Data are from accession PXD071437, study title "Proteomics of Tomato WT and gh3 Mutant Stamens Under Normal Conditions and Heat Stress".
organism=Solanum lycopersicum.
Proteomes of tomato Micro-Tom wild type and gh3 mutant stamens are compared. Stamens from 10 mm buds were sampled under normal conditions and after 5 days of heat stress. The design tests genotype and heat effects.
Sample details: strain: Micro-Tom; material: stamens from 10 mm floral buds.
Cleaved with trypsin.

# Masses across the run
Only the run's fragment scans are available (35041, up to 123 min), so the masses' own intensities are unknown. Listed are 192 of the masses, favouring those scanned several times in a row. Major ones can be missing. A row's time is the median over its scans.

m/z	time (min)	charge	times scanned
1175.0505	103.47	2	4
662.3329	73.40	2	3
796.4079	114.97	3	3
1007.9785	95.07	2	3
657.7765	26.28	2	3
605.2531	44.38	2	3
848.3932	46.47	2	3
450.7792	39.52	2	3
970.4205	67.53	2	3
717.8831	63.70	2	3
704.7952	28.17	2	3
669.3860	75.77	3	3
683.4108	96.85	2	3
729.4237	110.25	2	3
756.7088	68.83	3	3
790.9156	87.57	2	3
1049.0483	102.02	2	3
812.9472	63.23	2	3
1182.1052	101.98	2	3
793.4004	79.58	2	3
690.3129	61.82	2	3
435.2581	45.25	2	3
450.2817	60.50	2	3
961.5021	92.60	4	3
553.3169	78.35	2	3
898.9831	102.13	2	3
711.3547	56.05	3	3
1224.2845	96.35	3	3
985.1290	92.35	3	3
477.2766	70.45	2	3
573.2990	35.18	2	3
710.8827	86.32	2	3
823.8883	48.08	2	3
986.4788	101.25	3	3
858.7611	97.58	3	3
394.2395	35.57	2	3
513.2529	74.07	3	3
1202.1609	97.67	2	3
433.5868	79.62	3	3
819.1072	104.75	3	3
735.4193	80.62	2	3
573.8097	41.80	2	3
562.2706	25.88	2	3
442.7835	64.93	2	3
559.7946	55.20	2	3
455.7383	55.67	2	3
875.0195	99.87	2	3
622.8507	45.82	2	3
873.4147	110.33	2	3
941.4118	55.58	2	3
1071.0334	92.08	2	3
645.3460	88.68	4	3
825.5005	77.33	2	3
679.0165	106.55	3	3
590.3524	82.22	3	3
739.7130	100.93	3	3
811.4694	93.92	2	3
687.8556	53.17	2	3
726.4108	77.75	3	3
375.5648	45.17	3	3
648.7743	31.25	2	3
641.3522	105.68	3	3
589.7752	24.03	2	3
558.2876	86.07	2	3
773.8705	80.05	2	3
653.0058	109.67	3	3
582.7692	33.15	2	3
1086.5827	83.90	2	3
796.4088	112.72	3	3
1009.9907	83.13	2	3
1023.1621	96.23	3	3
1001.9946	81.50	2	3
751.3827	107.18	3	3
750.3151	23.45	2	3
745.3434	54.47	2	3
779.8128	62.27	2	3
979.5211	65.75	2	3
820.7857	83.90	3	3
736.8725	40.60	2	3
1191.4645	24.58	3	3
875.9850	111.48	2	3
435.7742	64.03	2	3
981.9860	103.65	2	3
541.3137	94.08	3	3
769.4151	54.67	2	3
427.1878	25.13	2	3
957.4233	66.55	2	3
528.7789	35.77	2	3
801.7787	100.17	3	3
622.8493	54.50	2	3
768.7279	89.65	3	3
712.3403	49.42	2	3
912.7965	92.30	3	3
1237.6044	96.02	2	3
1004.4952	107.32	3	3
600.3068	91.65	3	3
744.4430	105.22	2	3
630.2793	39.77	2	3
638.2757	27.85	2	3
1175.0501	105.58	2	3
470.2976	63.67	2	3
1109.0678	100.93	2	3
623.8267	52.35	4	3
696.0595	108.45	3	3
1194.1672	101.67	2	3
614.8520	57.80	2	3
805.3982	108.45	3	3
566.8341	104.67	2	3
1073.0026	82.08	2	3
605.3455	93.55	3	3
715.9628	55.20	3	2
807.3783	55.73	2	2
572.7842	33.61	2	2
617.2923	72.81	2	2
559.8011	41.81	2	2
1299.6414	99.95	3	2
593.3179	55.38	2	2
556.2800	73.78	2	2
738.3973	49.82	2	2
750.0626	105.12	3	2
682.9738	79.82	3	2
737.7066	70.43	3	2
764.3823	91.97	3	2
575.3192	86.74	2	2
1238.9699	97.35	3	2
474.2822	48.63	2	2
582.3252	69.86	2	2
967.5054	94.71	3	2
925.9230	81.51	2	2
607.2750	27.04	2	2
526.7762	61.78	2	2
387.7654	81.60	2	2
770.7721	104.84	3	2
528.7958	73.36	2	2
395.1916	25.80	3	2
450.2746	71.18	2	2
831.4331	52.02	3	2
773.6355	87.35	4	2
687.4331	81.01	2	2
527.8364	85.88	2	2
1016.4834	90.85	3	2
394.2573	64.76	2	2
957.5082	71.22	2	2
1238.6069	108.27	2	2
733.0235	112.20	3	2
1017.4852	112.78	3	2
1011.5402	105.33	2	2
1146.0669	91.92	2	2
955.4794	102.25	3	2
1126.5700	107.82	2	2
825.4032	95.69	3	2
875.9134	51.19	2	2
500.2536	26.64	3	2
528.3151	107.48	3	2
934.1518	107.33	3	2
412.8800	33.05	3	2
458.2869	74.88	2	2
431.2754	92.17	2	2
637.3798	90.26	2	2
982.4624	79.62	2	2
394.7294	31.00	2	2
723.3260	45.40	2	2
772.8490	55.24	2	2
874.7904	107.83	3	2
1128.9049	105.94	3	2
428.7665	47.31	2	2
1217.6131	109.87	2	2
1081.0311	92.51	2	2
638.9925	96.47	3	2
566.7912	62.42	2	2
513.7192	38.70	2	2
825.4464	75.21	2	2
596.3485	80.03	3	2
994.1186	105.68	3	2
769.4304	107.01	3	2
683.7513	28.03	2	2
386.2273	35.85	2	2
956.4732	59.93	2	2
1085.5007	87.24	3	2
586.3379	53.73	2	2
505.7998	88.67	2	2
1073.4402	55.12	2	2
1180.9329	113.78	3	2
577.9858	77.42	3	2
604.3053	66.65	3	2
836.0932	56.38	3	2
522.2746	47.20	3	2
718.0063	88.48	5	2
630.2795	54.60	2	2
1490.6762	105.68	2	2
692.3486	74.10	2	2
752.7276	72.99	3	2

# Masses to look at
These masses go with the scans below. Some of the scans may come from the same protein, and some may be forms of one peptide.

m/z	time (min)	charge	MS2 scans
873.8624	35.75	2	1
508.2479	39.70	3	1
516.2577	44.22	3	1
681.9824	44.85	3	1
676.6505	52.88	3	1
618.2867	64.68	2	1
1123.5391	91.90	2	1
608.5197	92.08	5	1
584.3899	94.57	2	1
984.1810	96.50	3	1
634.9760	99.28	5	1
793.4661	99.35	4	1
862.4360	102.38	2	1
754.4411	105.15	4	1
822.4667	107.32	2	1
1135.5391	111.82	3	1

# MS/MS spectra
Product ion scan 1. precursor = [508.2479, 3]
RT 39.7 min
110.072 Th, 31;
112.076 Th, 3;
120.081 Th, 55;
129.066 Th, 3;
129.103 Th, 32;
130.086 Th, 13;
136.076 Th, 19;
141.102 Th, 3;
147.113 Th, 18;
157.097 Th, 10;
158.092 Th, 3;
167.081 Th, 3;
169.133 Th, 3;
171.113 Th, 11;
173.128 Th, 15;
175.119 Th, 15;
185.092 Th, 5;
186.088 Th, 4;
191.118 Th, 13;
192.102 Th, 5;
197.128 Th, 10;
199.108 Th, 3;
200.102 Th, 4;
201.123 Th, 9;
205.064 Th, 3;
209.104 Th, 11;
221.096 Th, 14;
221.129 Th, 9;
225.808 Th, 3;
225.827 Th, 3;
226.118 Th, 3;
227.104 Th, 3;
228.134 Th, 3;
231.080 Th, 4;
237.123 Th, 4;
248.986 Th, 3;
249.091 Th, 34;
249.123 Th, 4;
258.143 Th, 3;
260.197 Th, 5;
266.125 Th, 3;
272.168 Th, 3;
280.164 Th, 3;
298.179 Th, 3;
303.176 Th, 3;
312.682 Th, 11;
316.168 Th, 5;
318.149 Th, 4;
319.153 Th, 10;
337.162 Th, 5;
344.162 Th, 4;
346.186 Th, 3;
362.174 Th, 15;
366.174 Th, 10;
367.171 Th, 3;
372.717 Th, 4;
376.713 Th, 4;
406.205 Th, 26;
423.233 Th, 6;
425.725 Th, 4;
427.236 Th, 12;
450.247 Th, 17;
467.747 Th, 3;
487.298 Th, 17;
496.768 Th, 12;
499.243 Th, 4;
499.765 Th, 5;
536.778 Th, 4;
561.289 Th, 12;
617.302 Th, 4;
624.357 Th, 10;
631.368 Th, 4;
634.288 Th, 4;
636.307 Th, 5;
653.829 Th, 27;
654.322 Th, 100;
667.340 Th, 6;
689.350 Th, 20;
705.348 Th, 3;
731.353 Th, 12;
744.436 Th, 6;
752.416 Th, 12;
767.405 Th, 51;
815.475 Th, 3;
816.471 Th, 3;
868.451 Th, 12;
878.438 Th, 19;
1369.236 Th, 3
Peak assignments: none
Top candidate: unassigned

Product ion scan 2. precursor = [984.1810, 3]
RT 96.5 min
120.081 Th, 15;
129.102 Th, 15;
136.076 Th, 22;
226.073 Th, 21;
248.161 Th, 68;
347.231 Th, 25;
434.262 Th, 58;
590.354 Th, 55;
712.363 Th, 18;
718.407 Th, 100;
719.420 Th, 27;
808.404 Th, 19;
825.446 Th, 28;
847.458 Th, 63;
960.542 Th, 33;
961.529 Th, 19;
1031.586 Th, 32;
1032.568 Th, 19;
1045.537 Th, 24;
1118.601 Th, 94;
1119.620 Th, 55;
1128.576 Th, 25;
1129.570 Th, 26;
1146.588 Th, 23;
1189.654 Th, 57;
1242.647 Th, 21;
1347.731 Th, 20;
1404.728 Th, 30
Peak assignments: y1-H2O = 129.102; imm Y = 136.076; y2 = 248.161; y3 = 347.231; y4 = 434.262; y6 = 590.354; b7 = 712.363; y8 = 718.407; b8 = 825.446; y9 = 847.458; y10 = 960.542; y11 = 1031.586; b10 = 1045.537; y12 = 1118.601; b11-H2O = 1128.576; b11-NH3 = 1129.570; b11 = 1146.588; y13 = 1189.654; b12-NH3 = 1242.647; y15 = 1347.731; y16 = 1404.728
Top candidate: LGNGLQELGYTIVSTGGTASALEGAGVSVTK
Confidence: very high

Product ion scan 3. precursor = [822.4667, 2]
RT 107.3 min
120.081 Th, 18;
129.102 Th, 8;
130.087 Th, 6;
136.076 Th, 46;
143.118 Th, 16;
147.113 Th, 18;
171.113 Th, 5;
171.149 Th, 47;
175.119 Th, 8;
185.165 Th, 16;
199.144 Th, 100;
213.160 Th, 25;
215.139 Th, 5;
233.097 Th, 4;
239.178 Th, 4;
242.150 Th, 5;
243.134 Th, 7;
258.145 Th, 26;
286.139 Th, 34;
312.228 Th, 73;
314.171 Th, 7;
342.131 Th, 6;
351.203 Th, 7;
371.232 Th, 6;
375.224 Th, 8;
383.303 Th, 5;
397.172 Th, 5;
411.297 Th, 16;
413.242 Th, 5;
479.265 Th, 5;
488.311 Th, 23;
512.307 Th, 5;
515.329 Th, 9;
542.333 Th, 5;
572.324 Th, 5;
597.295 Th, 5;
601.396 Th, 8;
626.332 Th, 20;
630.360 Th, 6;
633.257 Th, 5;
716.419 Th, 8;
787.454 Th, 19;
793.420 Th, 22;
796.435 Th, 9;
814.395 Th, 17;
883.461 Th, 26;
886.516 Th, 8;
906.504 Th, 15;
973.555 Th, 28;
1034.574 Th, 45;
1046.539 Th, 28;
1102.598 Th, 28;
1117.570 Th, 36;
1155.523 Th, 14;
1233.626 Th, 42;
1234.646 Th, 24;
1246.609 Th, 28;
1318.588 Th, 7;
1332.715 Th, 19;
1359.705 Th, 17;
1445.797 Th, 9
Peak assignments: y1-H2O = 129.102; y1-NH3 = 130.087; int. VA-CO = 143.118; y1 = 147.113; int. VA = 171.113; a2 = 171.149; int. VL-CO = 185.165; b2 = 199.144; int. VL = 213.160; y2-H2O = 258.145; int. VAD = 286.139; b3 = 312.228; y3 = 375.224; a4 = 383.303; b4 = 411.297; int. ADIL = 413.242; y4 = 488.311; b5 = 542.333; y5 = 601.396; y6 = 716.419; y7 = 787.454; y8 = 886.516; y9 = 973.555; y10 = 1102.598; y11 = 1233.626; y12 = 1332.715; y13 = 1445.797
Top candidate: VVLVMESVADILVEK
Confidence: very high

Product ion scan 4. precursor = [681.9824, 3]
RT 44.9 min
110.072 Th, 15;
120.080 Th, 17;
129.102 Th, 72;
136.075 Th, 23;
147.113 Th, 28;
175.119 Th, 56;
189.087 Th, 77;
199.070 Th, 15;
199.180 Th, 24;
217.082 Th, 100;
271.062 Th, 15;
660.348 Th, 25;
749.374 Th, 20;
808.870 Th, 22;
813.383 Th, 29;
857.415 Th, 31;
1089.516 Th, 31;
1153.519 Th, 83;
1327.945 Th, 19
Peak assignments: imm F = 120.080; y1-H2O = 129.102; y1 = 147.113; a2 = 189.087; b2-H2O = 199.070; b2 = 217.082; y7 = 813.383; y15(2+) = 857.415; y10-CH4SO = 1089.516; y10 = 1153.519
Top candidate: SENPTFSKPENPSFSM(ox)TK
Confidence: high

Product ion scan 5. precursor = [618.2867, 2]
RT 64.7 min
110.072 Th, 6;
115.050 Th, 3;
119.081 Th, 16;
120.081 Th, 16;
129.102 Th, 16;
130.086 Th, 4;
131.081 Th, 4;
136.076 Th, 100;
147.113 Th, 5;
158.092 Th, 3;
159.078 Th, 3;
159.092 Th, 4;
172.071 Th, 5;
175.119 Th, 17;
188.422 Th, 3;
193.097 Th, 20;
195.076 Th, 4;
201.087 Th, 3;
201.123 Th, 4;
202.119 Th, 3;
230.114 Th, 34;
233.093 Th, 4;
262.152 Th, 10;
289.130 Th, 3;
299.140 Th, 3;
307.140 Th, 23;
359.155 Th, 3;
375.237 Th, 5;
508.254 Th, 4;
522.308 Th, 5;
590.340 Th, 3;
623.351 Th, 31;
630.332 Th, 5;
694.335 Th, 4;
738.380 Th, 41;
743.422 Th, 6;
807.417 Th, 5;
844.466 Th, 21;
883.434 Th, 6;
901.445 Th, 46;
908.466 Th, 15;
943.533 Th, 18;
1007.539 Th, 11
Peak assignments: b2 = 115.050; imm F = 120.081; imm Y = 136.076; y1-NH3 = 158.092; b3 = 172.071; y1 = 175.119; int. LS = 201.123; y2 = 262.152; y3 = 375.237; y4 = 522.308; y5 = 623.351; y6 = 738.380; y7-H2O = 883.434; y7 = 901.445
Top candidate: GGGYYDTFLSR
Confidence: very high

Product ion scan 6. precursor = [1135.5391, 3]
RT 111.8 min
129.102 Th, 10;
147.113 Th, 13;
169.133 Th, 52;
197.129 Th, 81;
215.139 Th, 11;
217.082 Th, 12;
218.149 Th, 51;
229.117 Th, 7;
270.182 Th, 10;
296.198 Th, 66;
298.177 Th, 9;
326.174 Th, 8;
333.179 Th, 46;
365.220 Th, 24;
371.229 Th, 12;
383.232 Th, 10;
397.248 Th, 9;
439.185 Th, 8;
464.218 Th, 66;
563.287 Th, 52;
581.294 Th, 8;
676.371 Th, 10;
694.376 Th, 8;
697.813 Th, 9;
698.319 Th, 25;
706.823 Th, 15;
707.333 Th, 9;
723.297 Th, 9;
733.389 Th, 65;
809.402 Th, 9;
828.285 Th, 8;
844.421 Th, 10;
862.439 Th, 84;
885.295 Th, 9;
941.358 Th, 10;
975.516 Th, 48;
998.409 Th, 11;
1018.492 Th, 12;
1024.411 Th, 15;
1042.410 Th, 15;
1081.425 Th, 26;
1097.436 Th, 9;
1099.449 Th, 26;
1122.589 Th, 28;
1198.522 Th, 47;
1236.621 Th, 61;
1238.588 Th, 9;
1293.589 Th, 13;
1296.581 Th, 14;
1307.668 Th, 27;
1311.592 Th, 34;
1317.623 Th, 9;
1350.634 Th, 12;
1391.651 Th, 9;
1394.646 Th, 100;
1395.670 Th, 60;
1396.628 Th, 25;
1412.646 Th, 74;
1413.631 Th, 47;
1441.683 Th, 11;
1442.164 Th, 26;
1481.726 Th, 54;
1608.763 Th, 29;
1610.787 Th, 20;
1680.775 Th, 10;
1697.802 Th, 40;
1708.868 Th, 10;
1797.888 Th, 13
Peak assignments: y1-H2O = 129.102; y1 = 147.113; b2-H2O = 197.129; b2 = 215.139; int. SE = 217.082; y2 = 218.149; int. DI = 229.117; int. GLV = 270.182; b3-H2O = 296.198; int. TPV = 298.177; y3 = 333.179; b4 = 371.229; int. PVVS = 383.232; int. TPVV = 397.248; int. PPED = 439.185; y4 = 464.218; y5 = 563.287; y6 = 676.371; b7 = 694.376; y7 = 733.389; b8 = 809.402; y8-H2O = 844.421; y8 = 862.439; y9 = 975.516; y10 = 1122.589; b11 = 1198.522; y11 = 1236.621; b12-H2O = 1293.589; y12 = 1307.668; b12 = 1311.592; b13-H2O = 1394.646; b13 = 1412.646; y14 = 1481.726; b15 = 1608.763; y15 = 1610.787; y16-NH3 = 1680.775; y16 = 1697.802
Top candidate: LTVGPPEDNC(cam)DITPVVSESSANFIEGLVMDAK
Confidence: high

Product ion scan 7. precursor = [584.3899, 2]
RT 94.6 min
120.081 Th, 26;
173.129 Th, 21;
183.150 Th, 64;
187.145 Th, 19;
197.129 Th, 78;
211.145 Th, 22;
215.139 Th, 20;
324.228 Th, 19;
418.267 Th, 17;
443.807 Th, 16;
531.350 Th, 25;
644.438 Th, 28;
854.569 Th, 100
Peak assignments: int. PI-CO = 183.150; a2 = 187.145; b2-H2O = 197.129; int. PI = 211.145; b2 = 215.139; int. PII = 324.228; y4 = 418.267; y5 = 531.350; y6 = 644.438; y8 = 854.569
Top candidate: LTVPIIISLAK
Confidence: very high

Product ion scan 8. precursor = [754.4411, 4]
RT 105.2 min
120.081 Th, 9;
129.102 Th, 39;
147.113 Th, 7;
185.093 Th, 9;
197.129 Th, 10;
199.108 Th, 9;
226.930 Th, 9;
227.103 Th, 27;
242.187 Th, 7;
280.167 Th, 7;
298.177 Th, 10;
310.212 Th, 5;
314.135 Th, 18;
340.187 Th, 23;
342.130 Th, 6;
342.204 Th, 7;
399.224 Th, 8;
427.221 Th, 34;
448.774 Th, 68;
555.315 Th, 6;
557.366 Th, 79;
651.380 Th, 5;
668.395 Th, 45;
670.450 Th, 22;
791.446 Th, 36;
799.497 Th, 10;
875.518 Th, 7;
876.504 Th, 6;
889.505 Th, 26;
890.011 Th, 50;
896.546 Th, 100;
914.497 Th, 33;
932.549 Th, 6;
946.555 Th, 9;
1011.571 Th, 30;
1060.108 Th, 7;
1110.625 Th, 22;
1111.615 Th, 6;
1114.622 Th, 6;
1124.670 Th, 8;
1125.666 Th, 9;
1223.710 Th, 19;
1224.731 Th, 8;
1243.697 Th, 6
Peak assignments: imm F = 120.081; y1-H2O = 129.102; y1 = 147.113; int. PS = 185.093; int. PV = 197.129; int. PT = 199.108; int. PE = 227.103; b2 = 242.187; int. LPS-H2O = 280.167; int. LPS = 298.177; int. LPV = 310.212; int. PSE = 314.135; int. EIP = 340.187; int. DPE = 342.130; int. ILD = 342.204; int. LPSE = 427.221; y8(2+) = 448.774; b5 = 555.315; y5 = 557.366; b6-NH3 = 651.380; b6 = 668.395; y6 = 670.450; b14(2+) = 791.446; y7 = 799.497; b16(2+) = 889.505; b16(2+) iso1 = 890.011; y8 = 896.546; y9 = 1011.571; b19(2+) = 1060.108; b10 = 1114.622; y10 = 1124.670; y20(2+) = 1125.666
Top candidate: KLPSEIPTFTKPELPVILDPEIPSILK
Confidence: very high

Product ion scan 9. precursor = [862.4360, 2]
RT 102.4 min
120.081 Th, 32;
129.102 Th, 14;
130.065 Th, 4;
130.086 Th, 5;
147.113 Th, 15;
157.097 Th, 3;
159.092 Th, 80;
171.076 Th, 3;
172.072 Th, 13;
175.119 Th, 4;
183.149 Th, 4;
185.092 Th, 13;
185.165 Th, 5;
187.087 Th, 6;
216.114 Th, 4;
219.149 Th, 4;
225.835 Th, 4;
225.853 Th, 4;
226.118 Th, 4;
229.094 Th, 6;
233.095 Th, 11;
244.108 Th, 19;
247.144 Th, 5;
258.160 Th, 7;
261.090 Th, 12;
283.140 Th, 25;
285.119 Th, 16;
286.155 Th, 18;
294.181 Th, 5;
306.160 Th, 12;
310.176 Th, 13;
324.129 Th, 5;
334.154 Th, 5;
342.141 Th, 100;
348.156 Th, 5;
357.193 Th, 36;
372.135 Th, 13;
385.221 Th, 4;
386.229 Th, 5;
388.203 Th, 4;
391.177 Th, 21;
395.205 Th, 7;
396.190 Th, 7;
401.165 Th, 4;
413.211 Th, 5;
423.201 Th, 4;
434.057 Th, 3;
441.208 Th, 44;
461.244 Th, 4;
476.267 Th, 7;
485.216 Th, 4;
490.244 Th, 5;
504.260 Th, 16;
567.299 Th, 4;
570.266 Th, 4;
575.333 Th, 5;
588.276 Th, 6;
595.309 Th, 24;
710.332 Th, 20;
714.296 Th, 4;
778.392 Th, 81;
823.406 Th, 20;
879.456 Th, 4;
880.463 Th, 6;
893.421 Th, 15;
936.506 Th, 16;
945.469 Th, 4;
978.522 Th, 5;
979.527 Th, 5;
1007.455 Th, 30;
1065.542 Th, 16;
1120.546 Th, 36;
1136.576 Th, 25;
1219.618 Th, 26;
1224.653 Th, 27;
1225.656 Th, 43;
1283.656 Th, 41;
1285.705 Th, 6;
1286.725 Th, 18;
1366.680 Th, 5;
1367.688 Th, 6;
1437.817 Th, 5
Peak assignments: imm F = 120.081; y1-H2O = 129.102; y1-NH3 = 130.086; y1 = 147.113; b2 = 171.076; int. GNG = 229.094; b3 = 285.119; y2 = 310.176; b4-H2O = 324.129; b4 = 342.141; int. FAE = 348.156; int. DGEV = 401.165; a5 = 413.211; b5-H2O = 423.201; b5 = 441.208; b6-H2O = 570.266; b6 = 588.276; y5 = 595.309; y6 = 710.332; y8 = 936.506; y9 = 1065.542; y10 = 1136.576; y11 = 1283.656
Top candidate: (ac)-AGNGVFAEIIDGEVYK
Confidence: high

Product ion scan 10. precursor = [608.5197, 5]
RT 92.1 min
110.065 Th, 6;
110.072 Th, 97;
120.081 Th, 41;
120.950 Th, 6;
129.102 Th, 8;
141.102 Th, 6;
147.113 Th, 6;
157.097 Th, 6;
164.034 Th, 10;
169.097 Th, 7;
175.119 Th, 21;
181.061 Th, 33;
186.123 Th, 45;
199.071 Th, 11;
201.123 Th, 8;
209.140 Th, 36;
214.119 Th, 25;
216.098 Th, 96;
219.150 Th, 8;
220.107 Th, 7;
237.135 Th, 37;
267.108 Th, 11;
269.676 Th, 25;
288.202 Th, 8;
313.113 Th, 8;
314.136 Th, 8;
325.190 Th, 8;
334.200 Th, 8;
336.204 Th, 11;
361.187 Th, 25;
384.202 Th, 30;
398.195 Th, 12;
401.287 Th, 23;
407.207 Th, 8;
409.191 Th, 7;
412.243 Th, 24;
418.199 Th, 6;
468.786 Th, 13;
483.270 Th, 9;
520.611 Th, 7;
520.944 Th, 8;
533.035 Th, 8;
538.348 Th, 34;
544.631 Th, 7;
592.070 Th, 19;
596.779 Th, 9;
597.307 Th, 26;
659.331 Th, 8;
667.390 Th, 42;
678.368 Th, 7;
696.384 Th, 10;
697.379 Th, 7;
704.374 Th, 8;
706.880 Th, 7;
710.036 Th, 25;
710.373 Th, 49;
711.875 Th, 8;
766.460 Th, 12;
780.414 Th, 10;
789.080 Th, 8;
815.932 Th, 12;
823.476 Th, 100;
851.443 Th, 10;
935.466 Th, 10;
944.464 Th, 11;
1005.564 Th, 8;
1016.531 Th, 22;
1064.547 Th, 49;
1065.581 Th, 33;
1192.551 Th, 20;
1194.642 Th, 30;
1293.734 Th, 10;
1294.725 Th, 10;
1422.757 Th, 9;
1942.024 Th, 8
Peak assignments: imm H = 110.072; imm F = 120.081; int. GV-CO = 129.102; int. GV = 157.097; y1 = 175.119; int. NV-CO = 186.123; b2-NH3 = 199.071; int. VH-CO = 209.140; int. NV = 214.119; b2 = 216.098; int. VH = 237.135; int. HE = 267.108; y4(2+) = 269.676; y2 = 288.202; b3-NH3 = 313.113; int. PSE = 314.136; y5-H2O(2+) = 325.190; y5(2+) = 334.200; int. VHV = 336.204; int. NVF = 361.187; int. FVH = 384.202; b7-NH3(2+) = 398.195; y3 = 401.287; y7(2+) = 412.243; y8(2+) = 468.786; int. VFVH = 483.270; y13(3+) = 520.611; y13(3+) iso1 = 520.944; y4 = 538.348; y5 = 667.390; y19(3+) = 710.036; y19(3+) iso1 = 710.373; y12(2+) = 711.875; y6 = 766.460; y13(2+) = 780.414; y14(2+) = 815.932; y7 = 823.476; y15(2+) = 851.443; y19(2+) = 1064.547; y10 = 1194.642; y11 = 1293.734; y12 = 1422.757
Top candidate: SQNVFVHVPSEIAAHEVEEIGVEHLLR
Confidence: very high

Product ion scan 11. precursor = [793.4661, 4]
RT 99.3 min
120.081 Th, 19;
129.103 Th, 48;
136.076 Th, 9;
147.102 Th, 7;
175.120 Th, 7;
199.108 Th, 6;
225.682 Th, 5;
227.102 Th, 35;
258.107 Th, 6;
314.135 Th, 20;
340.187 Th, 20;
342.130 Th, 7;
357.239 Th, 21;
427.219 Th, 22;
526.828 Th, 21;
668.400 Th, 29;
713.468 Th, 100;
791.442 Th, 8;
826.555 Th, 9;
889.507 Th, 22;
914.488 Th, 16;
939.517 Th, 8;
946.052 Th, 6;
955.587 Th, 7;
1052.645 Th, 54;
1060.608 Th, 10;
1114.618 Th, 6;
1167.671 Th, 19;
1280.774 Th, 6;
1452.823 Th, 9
Against scan 8, this peptide measures about 156.10 Da heavier. Shared peaks include that scan's b6, b10, b14(2+) and b16(2+). Moved by the same mass, divided by the ion's charge: that scan's y5 to 713.468 (y6 here), y6 to 826.555 (y7 here), y7 to 955.587 (y8 here), y8 to 1052.645 (y9 here), y8(2+) to 526.828 (y9(2+) here).
Peak assignments: imm F = 120.081; y1 = 175.120; int. PT = 199.108; int. PE = 227.102; int. PSE = 314.135; int. EIP = 340.187; int. DPE = 342.130; y6(2+) = 357.239; int. LPSE = 427.219; y9(2+) = 526.828; b6 = 668.400; y6 = 713.468; b14(2+) = 791.442; y7 = 826.555; b16(2+) = 889.507; b17(2+) = 946.052; y8 = 955.587; y9 = 1052.645; b10 = 1114.618; y10 = 1167.671; y11 = 1280.774
Top candidate: KLPSEIPTFTKPELPVILDPEIPSILKR
Confidence: high

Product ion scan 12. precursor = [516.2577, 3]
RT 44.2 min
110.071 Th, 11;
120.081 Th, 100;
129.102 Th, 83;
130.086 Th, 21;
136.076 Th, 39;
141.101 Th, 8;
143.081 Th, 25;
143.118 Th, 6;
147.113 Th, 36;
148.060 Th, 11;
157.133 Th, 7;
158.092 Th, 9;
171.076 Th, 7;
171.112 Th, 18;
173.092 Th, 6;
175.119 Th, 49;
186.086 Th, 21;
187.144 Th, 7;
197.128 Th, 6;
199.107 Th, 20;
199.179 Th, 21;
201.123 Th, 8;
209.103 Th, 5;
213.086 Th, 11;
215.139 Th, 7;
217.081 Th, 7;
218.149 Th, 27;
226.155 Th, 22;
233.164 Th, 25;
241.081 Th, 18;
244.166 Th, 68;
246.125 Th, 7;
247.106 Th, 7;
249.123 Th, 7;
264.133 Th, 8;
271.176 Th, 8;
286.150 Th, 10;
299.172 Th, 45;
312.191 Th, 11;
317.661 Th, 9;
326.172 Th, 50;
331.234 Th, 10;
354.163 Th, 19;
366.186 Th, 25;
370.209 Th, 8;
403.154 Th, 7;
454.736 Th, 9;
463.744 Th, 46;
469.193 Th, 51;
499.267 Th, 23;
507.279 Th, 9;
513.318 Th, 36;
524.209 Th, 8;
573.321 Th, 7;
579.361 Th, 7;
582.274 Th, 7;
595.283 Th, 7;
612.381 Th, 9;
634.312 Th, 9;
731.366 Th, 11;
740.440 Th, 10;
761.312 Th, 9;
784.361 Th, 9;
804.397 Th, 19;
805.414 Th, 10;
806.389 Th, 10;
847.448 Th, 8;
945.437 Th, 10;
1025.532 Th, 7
Peak assignments: none
Top candidate: unassigned

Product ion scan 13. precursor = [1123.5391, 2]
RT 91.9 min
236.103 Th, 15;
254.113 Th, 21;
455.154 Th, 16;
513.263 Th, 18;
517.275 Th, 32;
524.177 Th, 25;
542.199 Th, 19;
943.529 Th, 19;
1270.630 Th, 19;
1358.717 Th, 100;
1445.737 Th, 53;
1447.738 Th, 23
Peak assignments: b4-H2O = 455.154; int. PSSLQ = 513.263; y4 = 517.275; b5-H2O = 542.199; y11 = 1358.717; y12 = 1445.737
Top candidate: (ac)-MDPSSLQSPELQNFLNQQK
Confidence: low

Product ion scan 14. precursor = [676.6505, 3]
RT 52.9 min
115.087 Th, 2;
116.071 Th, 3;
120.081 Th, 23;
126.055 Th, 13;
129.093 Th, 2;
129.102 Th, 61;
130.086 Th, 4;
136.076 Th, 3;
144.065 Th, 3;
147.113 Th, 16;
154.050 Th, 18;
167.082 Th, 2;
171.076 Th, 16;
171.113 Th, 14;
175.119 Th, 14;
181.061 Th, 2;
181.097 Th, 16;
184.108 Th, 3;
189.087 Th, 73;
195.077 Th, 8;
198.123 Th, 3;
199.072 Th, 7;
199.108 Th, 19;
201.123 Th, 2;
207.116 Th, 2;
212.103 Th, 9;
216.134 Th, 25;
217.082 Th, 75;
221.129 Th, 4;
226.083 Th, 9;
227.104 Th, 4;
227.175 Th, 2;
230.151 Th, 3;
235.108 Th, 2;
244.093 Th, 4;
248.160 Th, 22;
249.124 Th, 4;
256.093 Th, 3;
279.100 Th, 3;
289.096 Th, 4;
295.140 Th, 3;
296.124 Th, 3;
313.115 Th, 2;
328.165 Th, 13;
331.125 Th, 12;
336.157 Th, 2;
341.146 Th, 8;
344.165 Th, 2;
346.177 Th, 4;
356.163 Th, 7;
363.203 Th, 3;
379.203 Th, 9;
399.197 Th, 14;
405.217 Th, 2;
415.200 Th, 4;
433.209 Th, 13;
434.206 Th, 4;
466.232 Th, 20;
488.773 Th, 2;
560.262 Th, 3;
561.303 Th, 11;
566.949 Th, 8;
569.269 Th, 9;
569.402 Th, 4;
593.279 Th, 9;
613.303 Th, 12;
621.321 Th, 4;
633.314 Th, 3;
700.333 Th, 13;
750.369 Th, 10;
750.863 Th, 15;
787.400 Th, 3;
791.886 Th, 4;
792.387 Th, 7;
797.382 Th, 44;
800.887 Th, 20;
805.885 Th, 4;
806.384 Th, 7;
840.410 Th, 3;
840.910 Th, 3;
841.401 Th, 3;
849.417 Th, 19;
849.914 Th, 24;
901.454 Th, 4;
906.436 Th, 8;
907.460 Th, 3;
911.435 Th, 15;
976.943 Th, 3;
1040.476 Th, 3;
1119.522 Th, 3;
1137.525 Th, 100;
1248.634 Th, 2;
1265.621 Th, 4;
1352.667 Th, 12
Relative to scan 4, the neutral mass is about 16.00 Da lighter. Recurring here: scan 4's b2 and y1. Moved by the same mass, divided by the ion's charge: that scan's y7 to 797.382, y10 to 1137.525, y15(2+) to 849.417.
Peak assignments: y2-NH3(2+) = 116.071; imm F = 120.081; y1-H2O = 129.102; y1-NH3 = 130.086; y1 = 147.113; int. PT-CO = 171.113; y3-H2O(2+) = 181.097; int. NP-CO = 184.108; a2 = 189.087; int. SK-H2O = 198.123; b2-H2O = 199.072; int. PT = 199.108; int. NP = 212.103; int. SK = 216.134; b2 = 217.082; int. TF-CO = 221.129; int. EN-H2O = 226.083; int. PE = 227.104; y2-H2O = 230.151; int. FS = 235.108; int. EN = 244.093; y2 = 248.160; int. TF = 249.124; b3-H2O = 313.115; int. PTF-H2O = 328.165; b3 = 331.125; int. TFS = 336.157; int. ENP = 341.146; int. PTF = 346.177; int. FSK = 363.203; y3 = 379.203; y7(2+) = 399.197; int. PTFS = 433.209; y4 = 466.232; y10-H2O(2+) = 560.262; int. PTFSK = 561.303; y10(2+) = 569.269; y5 = 613.303; y11(2+) = 633.314; y6 = 700.333; y13(2+) = 750.369; y14-H2O(2+) = 791.886; y14-H2O(2+) iso1 = 792.387; y7 = 797.382; y14(2+) = 800.887; y15-H2O(2+) = 840.410; y15-NH3(2+) = 840.910; y15(2+) = 849.417; y15(2+) iso1 = 849.914; y16(2+) = 906.436; y8 = 911.435; y9 = 1040.476; y10-H2O = 1119.522; y10 = 1137.525; y11 = 1265.621; y12 = 1352.667
Top candidate: SENPTFSKPENPSFSMTK
Confidence: very high

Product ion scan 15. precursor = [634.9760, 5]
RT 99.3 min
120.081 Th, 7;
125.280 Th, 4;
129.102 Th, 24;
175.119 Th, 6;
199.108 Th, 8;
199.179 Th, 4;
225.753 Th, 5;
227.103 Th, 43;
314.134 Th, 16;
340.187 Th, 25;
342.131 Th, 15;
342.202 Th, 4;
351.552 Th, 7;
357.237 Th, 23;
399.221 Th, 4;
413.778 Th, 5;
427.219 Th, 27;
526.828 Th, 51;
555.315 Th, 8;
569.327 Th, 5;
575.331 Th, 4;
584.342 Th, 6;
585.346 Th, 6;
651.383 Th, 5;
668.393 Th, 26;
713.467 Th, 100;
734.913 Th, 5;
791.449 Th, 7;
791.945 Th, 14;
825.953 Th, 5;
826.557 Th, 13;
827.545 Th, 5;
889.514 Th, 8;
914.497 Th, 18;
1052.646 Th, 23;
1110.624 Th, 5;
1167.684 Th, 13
Same neutral mass as scan 11, in a different charge state and at about the same time. The peaks in common include scan 11's b16(2+), y1, y6, y6(2+), y7, y9, y9(2+) and y10.
Peak assignments: imm F = 120.081; y1 = 175.119; int. PT = 199.108; int. PE = 227.103; int. PSE = 314.134; int. EIP = 340.187; int. DPE = 342.131; int. ILD = 342.202; y9(3+) = 351.552; y6(2+) = 357.237; y7(2+) = 413.778; int. LPSE = 427.219; y9(2+) = 526.828; b5 = 555.315; y10-H2O(2+) = 575.331; y10(2+) = 584.342; b6 = 668.393; y6 = 713.467; b13(2+) = 734.913; b14(2+) = 791.449; b14(2+) iso1 = 791.945; y7 = 826.557; b16(2+) = 889.514; y9 = 1052.646; y10 = 1167.684
Top candidate: KLPSEIPTFTKPELPVILDPEIPSILKR
Confidence: high

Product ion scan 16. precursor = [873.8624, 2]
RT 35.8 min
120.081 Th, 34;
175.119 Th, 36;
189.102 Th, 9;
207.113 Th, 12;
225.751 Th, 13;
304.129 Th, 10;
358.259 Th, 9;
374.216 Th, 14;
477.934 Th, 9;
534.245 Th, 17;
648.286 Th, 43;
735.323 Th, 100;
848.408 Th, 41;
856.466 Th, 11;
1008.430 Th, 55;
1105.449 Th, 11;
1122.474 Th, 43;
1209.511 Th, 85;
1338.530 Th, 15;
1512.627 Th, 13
Peak assignments: imm F = 120.081; y1 = 175.119; a2 = 207.113; b3-H2O = 304.129; y3 = 374.216; y4 = 534.245; y5 = 648.286; y6 = 735.323; y7 = 848.408; y8 = 1008.430; y9-NH3 = 1105.449; y9 = 1122.474; y10 = 1209.511; y11 = 1338.530; y13 = 1512.627
Top candidate: FSSSESNC(cam)LSNC(cam)AQR
Confidence: very high

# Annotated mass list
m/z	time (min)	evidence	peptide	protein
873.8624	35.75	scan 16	FSSSESNC(cam)LSNC(cam)AQR	Mitochondrial import inner membrane translocase subunit (A0A3Q7GYT6)
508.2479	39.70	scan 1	not assigned	-
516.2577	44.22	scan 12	not assigned	-
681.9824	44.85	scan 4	SENPTFSKPENPSFSM(ox)TK	Uncharacterized protein (A0A3Q7GWA8)
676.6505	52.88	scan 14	SENPTFSKPENPSFSMTK	Uncharacterized protein (A0A3Q7GWA8)
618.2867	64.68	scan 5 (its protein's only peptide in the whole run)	GGGYYDTFLSR	5-formyltetrahydrofolate cyclo-ligase (Q8LKF6) (rests on one peptide)
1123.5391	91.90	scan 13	(ac)-MDPSSLQSPELQNFLNQQK (uncertain)	Mitochondrial import inner membrane translocase subunit (A0A3Q7GYT6), if the peptide is right
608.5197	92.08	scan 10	SQNVFVHVPSEIAAHEVEEIGVEHLLR	MPN domain-containing protein (A0A3Q7E9U3)
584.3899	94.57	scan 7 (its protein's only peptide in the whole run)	LTVPIIISLAK	Glycerol-3-phosphate dehydrogenase [NAD(+)] (A0A3Q7FYK7) (rests on one peptide)
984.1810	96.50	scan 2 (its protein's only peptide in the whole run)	LGNGLQELGYTIVSTGGTASALEGAGVSVTK	MGS-like domain-containing protein (A0A3Q7HQY3) (rests on one peptide)
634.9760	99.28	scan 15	KLPSEIPTFTKPELPVILDPEIPSILKR	Uncharacterized protein (A0A3Q7GWA8)
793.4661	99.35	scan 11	KLPSEIPTFTKPELPVILDPEIPSILKR	Uncharacterized protein (A0A3Q7GWA8)
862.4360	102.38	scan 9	(ac)-AGNGVFAEIIDGEVYK	ALDH11A3a
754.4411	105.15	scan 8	KLPSEIPTFTKPELPVILDPEIPSILK	Uncharacterized protein (A0A3Q7GWA8)
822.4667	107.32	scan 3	VVLVMESVADILVEK	ALDH11A3a
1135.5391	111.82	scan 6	LTVGPPEDNC(cam)DITPVVSESSANFIEGLVMDAK	ALDH11A3a

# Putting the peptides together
- Scans 3, 6 and 9: 3 peptides of NADP-dependent glyceraldehyde-3-phosphate dehydrogenase (ALDH11A3a, A0A3Q7H3C5). These scans cover residues 2-17, 303-317 and 325-356 of its 496 residues.
- Scans 4, 8, 11, 14 and 15: 3 peptides of Uncharacterized protein (LOC104648108, A0A3Q7GWA8). These scans cover residues 372-389 and 892-919 of its 933 residues.